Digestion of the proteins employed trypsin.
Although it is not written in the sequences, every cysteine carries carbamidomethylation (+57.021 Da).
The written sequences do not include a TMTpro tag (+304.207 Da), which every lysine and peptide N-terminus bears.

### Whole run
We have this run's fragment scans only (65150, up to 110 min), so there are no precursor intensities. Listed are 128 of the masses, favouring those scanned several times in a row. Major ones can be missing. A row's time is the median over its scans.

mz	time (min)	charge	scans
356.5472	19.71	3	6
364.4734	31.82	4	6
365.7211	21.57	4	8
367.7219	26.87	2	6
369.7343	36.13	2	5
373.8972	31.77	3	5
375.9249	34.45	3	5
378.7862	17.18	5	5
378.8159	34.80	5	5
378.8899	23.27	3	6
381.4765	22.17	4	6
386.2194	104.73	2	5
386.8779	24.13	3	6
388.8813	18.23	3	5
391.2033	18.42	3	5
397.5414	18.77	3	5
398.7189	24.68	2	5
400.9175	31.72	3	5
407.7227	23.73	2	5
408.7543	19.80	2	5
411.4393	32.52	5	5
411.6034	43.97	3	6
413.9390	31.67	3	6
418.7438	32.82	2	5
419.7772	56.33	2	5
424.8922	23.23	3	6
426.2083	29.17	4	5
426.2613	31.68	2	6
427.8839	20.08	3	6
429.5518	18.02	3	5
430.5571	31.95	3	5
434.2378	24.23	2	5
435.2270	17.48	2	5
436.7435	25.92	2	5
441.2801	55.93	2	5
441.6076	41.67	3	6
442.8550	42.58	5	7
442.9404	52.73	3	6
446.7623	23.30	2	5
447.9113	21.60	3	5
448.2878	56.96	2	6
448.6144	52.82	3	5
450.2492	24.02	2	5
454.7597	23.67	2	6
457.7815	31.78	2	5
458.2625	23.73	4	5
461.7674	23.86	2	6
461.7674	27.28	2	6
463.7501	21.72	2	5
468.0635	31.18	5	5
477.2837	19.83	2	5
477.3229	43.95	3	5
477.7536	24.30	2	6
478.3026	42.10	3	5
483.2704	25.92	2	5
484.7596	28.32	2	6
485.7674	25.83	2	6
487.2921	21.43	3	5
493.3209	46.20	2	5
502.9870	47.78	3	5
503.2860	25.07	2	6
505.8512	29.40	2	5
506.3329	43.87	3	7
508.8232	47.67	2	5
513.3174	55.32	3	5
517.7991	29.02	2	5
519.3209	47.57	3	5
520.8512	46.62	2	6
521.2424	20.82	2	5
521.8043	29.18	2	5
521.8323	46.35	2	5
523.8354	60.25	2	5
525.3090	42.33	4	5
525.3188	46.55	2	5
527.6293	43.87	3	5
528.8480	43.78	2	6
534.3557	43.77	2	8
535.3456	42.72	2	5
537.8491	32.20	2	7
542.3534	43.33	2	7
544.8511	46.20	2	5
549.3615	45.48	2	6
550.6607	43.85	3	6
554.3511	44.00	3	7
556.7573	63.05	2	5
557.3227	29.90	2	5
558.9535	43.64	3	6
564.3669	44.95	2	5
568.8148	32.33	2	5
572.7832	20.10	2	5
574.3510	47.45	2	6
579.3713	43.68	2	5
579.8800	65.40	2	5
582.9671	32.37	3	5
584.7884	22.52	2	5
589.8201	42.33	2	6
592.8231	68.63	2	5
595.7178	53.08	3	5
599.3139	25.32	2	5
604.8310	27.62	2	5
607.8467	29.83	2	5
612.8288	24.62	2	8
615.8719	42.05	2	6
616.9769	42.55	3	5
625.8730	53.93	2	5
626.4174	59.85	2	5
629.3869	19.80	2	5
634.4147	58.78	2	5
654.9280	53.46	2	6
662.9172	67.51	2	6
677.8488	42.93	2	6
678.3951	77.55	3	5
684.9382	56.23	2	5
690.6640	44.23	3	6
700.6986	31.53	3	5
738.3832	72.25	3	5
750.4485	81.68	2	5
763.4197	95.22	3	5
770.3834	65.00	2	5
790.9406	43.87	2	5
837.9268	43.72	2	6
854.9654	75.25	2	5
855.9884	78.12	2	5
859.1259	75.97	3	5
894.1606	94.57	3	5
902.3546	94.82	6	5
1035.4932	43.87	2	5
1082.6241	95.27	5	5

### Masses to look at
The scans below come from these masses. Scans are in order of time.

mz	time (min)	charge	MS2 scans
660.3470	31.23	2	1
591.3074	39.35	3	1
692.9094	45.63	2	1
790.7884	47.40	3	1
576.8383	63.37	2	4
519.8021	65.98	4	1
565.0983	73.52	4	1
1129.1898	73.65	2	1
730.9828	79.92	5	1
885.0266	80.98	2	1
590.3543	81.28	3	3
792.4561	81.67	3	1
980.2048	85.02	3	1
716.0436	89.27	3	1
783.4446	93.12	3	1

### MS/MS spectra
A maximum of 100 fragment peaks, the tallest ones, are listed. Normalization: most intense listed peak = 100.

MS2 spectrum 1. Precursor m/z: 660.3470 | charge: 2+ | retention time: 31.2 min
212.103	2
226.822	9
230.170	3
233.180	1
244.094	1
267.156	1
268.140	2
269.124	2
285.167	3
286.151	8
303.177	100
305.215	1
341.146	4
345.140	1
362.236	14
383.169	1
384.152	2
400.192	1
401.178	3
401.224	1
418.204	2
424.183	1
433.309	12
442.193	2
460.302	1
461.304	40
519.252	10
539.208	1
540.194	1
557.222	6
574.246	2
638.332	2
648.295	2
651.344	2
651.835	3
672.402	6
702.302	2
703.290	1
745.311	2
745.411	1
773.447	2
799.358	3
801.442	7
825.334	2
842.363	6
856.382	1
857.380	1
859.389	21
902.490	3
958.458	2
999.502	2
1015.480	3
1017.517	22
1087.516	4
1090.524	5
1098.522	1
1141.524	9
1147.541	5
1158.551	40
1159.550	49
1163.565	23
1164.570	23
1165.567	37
Proposed sequence: GVPNETDQR
Confidence: 99%
Identified fragments: internal-PN (212.103) | internal-NE (244.094) | y2-H2O (285.167) | y2-NH3 (286.151) | y2 (303.177) | tag ion (305.215) | internal-PNE (341.146) | internal-NET (345.140) | b1 (362.236) | y3-H2O (400.192) | y3-NH3 (401.178) | y3 (418.204) | a2 (433.309) | internal-PNET (442.193) | b2 (461.304) | y4 (519.252) | internal-PNETD (557.222) | y5 (648.295) | precursor-H2O++ (651.344) | precursor-NH3++ (651.835) | b4 (672.402) | y6-NH3 (745.311) | a5 (773.447) | b5 (801.442) | y7-NH3 (842.363) | y7 (859.389) | b6 (902.490) | y8 (958.458) | b7-H2O (999.502) | b7 (1017.517)

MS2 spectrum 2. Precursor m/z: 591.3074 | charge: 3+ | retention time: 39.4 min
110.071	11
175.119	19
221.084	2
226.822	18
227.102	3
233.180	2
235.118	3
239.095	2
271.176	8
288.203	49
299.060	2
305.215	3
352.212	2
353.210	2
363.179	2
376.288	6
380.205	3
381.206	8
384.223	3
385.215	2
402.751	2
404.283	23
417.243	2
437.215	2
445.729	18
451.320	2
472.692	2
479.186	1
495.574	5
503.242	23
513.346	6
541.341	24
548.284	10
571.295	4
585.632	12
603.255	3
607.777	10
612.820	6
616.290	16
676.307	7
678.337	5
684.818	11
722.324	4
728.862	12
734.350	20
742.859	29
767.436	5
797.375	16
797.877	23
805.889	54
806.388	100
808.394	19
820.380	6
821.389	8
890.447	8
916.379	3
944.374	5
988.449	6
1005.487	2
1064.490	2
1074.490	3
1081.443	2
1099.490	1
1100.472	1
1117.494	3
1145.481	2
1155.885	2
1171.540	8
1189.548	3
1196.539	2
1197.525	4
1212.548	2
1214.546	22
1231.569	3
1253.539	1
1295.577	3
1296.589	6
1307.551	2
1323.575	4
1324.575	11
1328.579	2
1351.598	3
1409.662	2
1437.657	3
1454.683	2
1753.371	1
Proposed sequence: VHPEDRGEMELR
Confidence: 99%
Identified fragments: H immonium (110.071) | y1 (175.119) | internal-PE (227.102) | internal-HP (235.118) | b2++ (271.176) | y2 (288.203) | tag ion (305.215) | a1 (376.288) | b4++ (384.223) | b1 (404.283) | y3 (417.243) | y7-NH3++ (437.215) | y7++ (445.729) | internal-HPED (479.186) | y8++ (503.242) | a2 (513.346) | b2 (541.341) | y4 (548.284) | precursor-NH3+++ (585.632) | y10-NH3++ (607.777) | b8++ (612.820) | y10++ (616.290) | y11-NH3++ (676.307) | b9++ (678.337) | y11++ (684.818) | y6 (734.350) | b10++ (742.859) | b4 (767.436) | y7 (890.447) | y8-NH3 (988.449) | y9-NH3 (1117.494) | y10-NH3 (1214.546) | y10 (1231.569) | y11-NH3 (1351.598)

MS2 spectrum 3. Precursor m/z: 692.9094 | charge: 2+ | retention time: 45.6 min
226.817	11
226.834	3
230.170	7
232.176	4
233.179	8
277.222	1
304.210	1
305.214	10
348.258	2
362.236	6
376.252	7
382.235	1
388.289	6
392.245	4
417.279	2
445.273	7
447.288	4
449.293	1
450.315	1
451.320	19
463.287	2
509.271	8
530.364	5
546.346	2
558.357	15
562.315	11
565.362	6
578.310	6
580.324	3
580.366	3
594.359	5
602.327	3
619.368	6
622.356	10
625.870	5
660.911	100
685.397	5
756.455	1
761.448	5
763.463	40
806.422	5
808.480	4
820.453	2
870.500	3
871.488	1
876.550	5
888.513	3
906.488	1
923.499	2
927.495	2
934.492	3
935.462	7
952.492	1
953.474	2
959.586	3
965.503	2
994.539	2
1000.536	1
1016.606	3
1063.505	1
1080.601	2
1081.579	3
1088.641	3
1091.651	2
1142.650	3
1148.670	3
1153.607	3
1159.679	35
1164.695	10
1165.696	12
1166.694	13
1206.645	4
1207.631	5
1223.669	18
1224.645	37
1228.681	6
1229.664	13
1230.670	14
Proposed sequence: GM[Oxidation]LPTNK
Confidence: 98%
Identified fragments: tag ion (305.214) | b1 (362.236) | y4++ (382.235) | b2-CH4SO (445.273) | y1 (451.320) | b2 (509.271) | b3-CH4SO (558.357) | y2 (565.362) | a3 (594.359) | b3 (622.356) | precursor-CH4SO++ (660.911) | b5-CH4SO (756.455) | y4 (763.463) | b5 (820.453) | b6-CH4SO (870.500) | y5 (876.550) | b6 (934.492) | y6-CH4SO (959.586)
Looks chimeric with: SADDLEK, 2+, precursor 693.39. Ions: b2 (463.287) | b3 (578.310) | y2 (580.366) | b5 (806.422) | y5 (923.499) | b6 (935.462) | y6 (994.539)

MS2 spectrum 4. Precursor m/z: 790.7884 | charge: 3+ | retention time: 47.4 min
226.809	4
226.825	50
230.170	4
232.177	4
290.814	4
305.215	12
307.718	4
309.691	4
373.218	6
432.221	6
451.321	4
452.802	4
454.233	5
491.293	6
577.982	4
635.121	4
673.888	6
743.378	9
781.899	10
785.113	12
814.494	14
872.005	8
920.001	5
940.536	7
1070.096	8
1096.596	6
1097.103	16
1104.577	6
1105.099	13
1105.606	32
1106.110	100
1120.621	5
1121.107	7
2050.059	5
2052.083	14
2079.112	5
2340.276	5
Proposed sequence: WHDNKEFKPTR
Confidence: 90%
Identified fragments: tag ion (305.215) | y3 (373.218) | b1 (491.293) | b3 (743.378) | precursor-NH3+++ (785.113) | y8++ (814.494) | y9++ (872.005) | y10++ (940.536)

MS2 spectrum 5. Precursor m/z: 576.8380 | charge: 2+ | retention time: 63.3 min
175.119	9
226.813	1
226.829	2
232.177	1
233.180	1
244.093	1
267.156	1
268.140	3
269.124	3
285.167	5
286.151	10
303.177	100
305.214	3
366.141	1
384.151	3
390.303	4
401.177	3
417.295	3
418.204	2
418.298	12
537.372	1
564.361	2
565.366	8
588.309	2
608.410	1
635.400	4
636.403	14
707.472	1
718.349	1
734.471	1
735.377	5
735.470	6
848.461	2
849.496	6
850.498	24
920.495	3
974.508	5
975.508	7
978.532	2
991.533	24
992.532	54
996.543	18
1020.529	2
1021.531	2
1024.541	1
Proposed sequence: LFAVDQR
Confidence: 99%
Identified fragments: y1 (175.119) | internal-DQ (244.093) | y2-H2O (285.167) | y2-NH3 (286.151) | y2 (303.177) | tag ion (305.214) | a1 (390.303) | y3-NH3 (401.177) | y3 (418.204) | b1 (418.298) | a2 (537.372) | b2 (565.366) | y5 (588.309) | a3 (608.410) | b3 (636.403) | a4 (707.472) | y6-NH3 (718.349) | y6 (735.377) | b4 (735.470) | b5 (850.498)

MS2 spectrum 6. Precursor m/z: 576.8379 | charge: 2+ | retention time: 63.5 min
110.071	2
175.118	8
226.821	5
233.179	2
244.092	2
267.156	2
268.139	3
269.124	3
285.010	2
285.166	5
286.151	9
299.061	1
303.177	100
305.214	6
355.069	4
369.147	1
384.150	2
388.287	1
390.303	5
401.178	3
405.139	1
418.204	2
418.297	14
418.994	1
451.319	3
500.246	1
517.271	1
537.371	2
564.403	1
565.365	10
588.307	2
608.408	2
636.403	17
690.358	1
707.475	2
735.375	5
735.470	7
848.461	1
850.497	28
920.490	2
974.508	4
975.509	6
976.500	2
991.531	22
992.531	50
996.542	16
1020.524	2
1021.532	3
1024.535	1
Same precursor as scan 5 and at about the same time. Recurring here: that scan's b3, b4, b5, y1, y2, y3, y5 and y6.
Proposed sequence: LFAVDQR
Confidence: 99%
Identified fragments: y1 (175.118) | internal-DQ (244.092) | y2-H2O (285.166) | y2-NH3 (286.151) | y2 (303.177) | tag ion (305.214) | a1 (390.303) | y3-NH3 (401.178) | y3 (418.204) | b1 (418.297) | y4-NH3 (500.246) | y4 (517.271) | a2 (537.371) | b2 (565.365) | y5 (588.307) | a3 (608.408) | b3 (636.403) | a4 (707.475) | y6 (735.375) | b4 (735.470) | b5 (850.497)

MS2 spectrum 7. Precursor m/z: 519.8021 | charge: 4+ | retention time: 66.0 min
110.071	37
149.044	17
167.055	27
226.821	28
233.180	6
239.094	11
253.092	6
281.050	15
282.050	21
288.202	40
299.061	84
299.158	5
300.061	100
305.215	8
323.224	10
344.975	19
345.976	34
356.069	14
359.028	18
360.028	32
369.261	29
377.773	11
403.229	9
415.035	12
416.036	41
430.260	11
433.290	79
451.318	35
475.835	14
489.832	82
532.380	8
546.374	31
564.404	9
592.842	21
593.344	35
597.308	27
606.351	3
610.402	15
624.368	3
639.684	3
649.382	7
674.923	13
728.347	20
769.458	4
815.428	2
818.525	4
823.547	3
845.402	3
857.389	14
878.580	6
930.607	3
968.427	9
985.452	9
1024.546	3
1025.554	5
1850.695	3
Proposed sequence: KQLLQEMGHDLR
Confidence: 99%
Identified fragments: H immonium (110.071) | y2 (288.202) | y5++ (299.158) | tag ion (305.215) | b1++ (369.261) | y3 (403.229) | b2++ (433.290) | b3++ (489.832) | b4++ (546.374) | y5 (597.308) | b5++ (610.402) | b6++ (674.923) | y6 (728.347) | y7 (857.389) | y8-NH3 (968.427) | y8 (985.452)

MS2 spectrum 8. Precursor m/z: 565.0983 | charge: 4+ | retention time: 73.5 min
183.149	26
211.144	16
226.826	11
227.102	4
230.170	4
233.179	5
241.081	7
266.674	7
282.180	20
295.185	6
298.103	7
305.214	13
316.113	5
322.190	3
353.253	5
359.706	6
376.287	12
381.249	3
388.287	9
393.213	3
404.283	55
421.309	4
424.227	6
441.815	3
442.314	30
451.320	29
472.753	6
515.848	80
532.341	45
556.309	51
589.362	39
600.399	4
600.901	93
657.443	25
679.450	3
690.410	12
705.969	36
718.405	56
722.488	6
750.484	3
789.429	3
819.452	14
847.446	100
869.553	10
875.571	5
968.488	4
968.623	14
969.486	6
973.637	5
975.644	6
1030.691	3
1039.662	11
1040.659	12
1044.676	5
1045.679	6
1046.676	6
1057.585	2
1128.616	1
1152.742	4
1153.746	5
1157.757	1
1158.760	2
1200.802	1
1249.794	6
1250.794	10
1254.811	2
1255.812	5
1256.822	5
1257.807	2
Proposed sequence: VQGEEPLAVFKK
Confidence: 99%
Identified fragments: internal-PL-CO (183.149) | internal-PL (211.144) | internal-EP (227.102) | internal-PLA (282.180) | internal-GEE-H2O (298.103) | tag ion (305.214) | internal-GEE (316.113) | a1 (376.287) | internal-PLAV (381.249) | b1 (404.283) | y2++ (442.314) | y1 (451.320) | y3++ (515.848) | b2 (532.341) | b3 (589.362) | y5++ (600.901) | y6++ (657.443) | internal-VFK (679.450) | a4 (690.410) | y7++ (705.969) | b4 (718.405) | internal-AVFK (750.484) | a5 (819.452) | b5 (847.446) | y3 (1030.691) | b7 (1057.585) | b8 (1128.616) | y5 (1200.802)

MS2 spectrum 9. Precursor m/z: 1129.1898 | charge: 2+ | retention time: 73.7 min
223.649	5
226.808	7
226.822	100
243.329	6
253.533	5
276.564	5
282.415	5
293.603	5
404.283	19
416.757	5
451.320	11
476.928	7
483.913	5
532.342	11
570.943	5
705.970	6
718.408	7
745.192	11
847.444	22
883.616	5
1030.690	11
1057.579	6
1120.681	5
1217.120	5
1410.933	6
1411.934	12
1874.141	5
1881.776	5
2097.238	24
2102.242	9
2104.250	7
The same neutral mass as scan 8, in a different charge state and at about the same time. Shared peaks include scan 8's b1, b2, b4, b5, b7, y1, y3 and y7++.
Proposed sequence: VQGEEPLAVFKK
Confidence: 99%
Identified fragments: b1 (404.283) | y1 (451.320) | b2 (532.342) | y7++ (705.970) | b4 (718.408) | b5 (847.444) | y2 (883.616) | y3 (1030.690) | b7 (1057.579) | precursor-NH3++ (1120.681) | y7 (1410.933)

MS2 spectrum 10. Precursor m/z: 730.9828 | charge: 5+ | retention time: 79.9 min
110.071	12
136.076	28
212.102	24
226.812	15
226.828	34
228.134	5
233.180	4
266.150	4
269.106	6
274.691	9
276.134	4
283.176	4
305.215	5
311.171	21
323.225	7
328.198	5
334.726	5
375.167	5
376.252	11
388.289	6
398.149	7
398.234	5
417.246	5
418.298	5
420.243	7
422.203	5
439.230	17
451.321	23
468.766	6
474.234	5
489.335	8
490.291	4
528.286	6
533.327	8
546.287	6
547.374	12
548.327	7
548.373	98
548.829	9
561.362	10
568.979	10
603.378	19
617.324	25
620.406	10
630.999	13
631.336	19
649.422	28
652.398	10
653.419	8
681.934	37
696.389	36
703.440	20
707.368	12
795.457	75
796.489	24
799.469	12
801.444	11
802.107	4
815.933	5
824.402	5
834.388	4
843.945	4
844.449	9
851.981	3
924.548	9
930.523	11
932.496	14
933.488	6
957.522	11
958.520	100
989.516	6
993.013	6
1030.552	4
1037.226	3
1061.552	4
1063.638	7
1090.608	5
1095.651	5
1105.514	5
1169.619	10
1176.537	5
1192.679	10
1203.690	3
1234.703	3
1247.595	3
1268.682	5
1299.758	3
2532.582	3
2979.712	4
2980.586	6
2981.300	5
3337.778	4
Proposed sequence: no reliable match
A peptide near this m/z would explain some peaks: DIYVYPNVQFTPK, 3+, precursor 731.41. Ions: y1 (451.321) | b2 (533.327) | y2 (548.373) | y3 (649.422) | b3 (696.389) | b4 (795.457) | y4 (796.489) | y5 (924.548) | b5 (958.520) | b7 (1169.619) | b8 (1268.682)

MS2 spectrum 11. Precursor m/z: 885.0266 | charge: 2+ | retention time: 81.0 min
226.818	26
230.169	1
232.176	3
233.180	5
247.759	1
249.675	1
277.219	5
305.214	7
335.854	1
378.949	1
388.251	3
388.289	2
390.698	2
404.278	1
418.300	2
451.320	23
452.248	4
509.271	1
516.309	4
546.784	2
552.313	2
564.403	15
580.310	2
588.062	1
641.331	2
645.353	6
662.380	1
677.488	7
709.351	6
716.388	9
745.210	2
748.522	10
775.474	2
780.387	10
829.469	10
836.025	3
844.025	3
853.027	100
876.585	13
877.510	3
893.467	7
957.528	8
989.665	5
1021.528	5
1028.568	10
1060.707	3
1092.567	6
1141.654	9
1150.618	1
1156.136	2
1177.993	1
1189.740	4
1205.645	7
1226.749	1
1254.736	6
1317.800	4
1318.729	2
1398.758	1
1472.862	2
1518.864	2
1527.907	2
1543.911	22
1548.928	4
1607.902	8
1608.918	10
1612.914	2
Proposed sequence: M[Oxidation]GAEAIQALLK
Confidence: 99%
Identified fragments: tag ion (305.214) | y1 (451.320) | b1 (452.248) | b2 (509.271) | b3-CH4SO (516.309) | a3 (552.313) | y2 (564.403) | b3 (580.310) | b4-CH4SO (645.353) | y3 (677.488) | b4 (709.351) | b5-CH4SO (716.388) | y4 (748.522) | b5 (780.387) | b6-CH4SO (829.469) | precursor-CH4SO++ (853.027) | y5 (876.585) | b6 (893.467) | b7-CH4SO (957.528) | y6 (989.665) | b7 (1021.528) | b8-CH4SO (1028.568) | y7 (1060.707) | b8 (1092.567) | b9-CH4SO (1141.654) | y8 (1189.740) | b9 (1205.645) | b10-CH4SO (1254.736) | y10 (1317.800) | b10 (1318.729)

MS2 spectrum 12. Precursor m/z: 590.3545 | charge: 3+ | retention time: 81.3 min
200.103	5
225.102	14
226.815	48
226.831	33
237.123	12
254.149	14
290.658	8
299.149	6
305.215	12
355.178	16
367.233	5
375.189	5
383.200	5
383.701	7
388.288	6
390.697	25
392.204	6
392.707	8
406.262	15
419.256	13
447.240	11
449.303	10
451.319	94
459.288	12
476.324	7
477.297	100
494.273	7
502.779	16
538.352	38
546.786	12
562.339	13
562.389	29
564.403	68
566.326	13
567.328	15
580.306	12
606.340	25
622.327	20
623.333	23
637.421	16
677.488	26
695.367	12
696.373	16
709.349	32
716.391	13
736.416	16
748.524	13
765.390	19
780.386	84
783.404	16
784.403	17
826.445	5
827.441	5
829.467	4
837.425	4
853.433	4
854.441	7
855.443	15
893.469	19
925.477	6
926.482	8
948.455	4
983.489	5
The same neutral mass as scan 11, in a different charge state and at about the same time. The peaks in common include scan 11's b3, b4, b5, b6, y1, y2, y3 and y4.
Proposed sequence: M[Oxidation]GAEAIQALLK
Confidence: 99%
Identified fragments: tag ion (305.215) | y1 (451.319) | y2 (564.403) | b3 (580.306) | y3 (677.488) | b4 (709.349) | b5-CH4SO (716.391) | y4 (748.524) | b5 (780.386) | b6-CH4SO (829.467) | b6 (893.469)

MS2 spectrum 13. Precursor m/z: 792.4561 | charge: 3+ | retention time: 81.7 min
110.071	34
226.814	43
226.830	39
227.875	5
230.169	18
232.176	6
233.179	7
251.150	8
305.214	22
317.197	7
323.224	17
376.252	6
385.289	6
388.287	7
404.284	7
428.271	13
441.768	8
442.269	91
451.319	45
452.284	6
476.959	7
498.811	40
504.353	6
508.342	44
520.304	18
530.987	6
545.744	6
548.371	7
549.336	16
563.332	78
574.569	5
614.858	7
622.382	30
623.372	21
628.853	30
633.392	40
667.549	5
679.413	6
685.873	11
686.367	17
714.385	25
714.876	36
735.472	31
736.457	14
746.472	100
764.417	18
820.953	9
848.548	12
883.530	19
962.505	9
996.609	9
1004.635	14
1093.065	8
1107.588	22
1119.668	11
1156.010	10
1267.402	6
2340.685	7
Proposed sequence: NTILHLEMN[Deamidated]GVILNGK
Confidence: 99%
Identified fragments: H immonium (110.071) | internal-LH (251.150) | tag ion (305.214) | b5++ (442.269) | y1 (451.319) | b6++ (498.811) | y2 (508.342) | b2 (520.304) | b7++ (563.332) | y3 (622.382) | b8++ (628.853) | b3 (633.392) | b9++ (686.367) | b10++ (714.876) | y4 (735.472) | b4 (746.472) | b11++ (764.417) | b12++ (820.953) | y5 (848.548) | b5 (883.530) | b6 (996.609) | y7 (1004.635) | y8 (1119.668)

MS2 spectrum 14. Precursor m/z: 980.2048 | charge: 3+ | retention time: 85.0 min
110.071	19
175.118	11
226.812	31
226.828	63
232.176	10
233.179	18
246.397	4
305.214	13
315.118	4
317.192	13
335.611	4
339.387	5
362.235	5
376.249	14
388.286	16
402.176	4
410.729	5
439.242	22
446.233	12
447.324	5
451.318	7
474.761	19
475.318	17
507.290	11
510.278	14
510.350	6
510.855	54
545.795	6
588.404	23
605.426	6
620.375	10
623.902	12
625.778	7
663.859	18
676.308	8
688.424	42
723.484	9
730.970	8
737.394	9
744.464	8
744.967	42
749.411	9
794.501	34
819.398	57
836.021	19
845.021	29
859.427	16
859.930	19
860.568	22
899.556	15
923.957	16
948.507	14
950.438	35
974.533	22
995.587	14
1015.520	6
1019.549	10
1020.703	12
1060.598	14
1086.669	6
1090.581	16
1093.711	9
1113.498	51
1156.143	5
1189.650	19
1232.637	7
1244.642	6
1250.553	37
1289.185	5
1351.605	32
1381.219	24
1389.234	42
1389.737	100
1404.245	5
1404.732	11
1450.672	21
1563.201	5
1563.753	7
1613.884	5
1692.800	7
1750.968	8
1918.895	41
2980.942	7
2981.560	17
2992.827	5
Proposed sequence: GLLKPEEIVTHYMPFEEAAR
Confidence: 99%
Identified fragments: H immonium (110.071) | y1 (175.118) | tag ion (305.214) | y3 (317.192) | b1 (362.235) | internal-THY (402.176) | y4 (446.233) | a2 (447.324) | b2 (475.318) | b4++ (510.855) | b3 (588.404) | b6++ (623.902) | y10++ (625.778) | y11++ (676.308) | b7++ (688.424) | b8++ (744.967) | b9++ (794.501) | y7 (819.398) | b10-H2O++ (836.021) | b10++ (845.021) | y8 (950.438) | precursor-NH3+++ (974.533) | b4 (1020.703) | b13++ (1060.598) | y9 (1113.498) | y18++ (1232.637) | y10 (1250.553) | y19++ (1289.185) | y11 (1351.605) | y12 (1450.672) | y13 (1563.753) | y14 (1692.800) | y16 (1918.895)

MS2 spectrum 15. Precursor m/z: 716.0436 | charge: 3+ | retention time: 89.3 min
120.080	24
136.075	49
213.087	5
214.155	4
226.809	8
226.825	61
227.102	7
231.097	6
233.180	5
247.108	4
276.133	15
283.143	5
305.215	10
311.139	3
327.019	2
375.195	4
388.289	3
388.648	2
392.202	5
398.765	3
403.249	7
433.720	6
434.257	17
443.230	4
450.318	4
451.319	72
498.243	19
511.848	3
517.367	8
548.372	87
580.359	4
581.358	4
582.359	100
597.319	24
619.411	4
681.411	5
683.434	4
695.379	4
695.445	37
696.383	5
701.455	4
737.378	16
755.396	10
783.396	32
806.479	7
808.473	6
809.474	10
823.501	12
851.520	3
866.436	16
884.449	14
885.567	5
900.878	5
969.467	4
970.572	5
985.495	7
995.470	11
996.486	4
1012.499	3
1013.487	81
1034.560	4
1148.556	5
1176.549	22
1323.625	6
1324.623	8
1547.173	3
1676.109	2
Proposed sequence: EYWTEYFQIMK
Confidence: 99%
Identified fragments: F immonium (120.080) | Y immonium (136.075) | internal-TE-H2O (213.087) | internal-TE (231.097) | internal-FQ (276.133) | internal-YF-CO (283.143) | tag ion (305.215) | internal-YF (311.139) | b1 (434.257) | y1 (451.319) | y2 (582.359) | b2 (597.319) | y3 (695.445) | a3 (755.396) | b3 (783.396) | y4-NH3 (806.479) | y4 (823.501) | b4-H2O (866.436) | b4 (884.449) | y5 (970.572) | a5 (985.495) | b5-H2O (995.470) | b5 (1013.487) | a6 (1148.556) | b6 (1176.549) | b7 (1323.625) | b7 iso1 (1324.623)

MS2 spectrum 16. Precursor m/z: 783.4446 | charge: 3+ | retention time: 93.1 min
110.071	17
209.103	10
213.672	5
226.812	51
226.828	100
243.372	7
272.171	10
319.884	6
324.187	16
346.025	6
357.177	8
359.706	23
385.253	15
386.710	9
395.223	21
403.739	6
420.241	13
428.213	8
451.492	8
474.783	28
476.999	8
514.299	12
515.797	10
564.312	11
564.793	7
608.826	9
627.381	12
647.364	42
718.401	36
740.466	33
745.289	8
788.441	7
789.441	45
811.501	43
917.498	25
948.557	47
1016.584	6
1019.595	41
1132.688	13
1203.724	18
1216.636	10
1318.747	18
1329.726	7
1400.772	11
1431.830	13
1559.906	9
Proposed sequence: DLNAAQLDALAHALLEIPR
Confidence: 99%
Identified fragments: H immonium (110.071) | internal-AH (209.103) | y2 (272.171) | internal-QLD (357.177) | y3 (385.253) | b1 (420.241) | internal-AQLD (428.213) | y8++ (474.783) | y4 (514.299) | y5 (627.381) | b3 (647.364) | b4 (718.401) | y6 (740.466) | b5 (789.441) | y7 (811.501) | b6 (917.498) | y8 (948.557) | y9 (1019.595) | y10 (1132.688) | y11 (1203.724) | b9 (1216.636) | y12 (1318.747) | b10 (1329.726) | b11 (1400.772) | y13 (1431.830) | y14 (1559.906)

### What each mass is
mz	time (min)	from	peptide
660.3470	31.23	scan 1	GVPNETDQR
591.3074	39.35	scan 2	VHPEDRGEMELR
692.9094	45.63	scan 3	GM[Oxidation]LPTNK
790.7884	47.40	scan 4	WHDNKEFKPTR
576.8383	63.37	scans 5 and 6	LFAVDQR
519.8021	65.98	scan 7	KQLLQEMGHDLR
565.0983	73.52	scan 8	VQGEEPLAVFKK
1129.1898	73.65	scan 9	VQGEEPLAVFKK
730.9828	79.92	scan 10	unknown
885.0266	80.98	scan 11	M[Oxidation]GAEAIQALLK
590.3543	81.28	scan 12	M[Oxidation]GAEAIQALLK
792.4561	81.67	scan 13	NTILHLEMN[Deamidated]GVILNGK
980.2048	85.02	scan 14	GLLKPEEIVTHYMPFEEAAR
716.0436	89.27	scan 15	EYWTEYFQIMK
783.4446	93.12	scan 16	DLNAAQLDALAHALLEIPR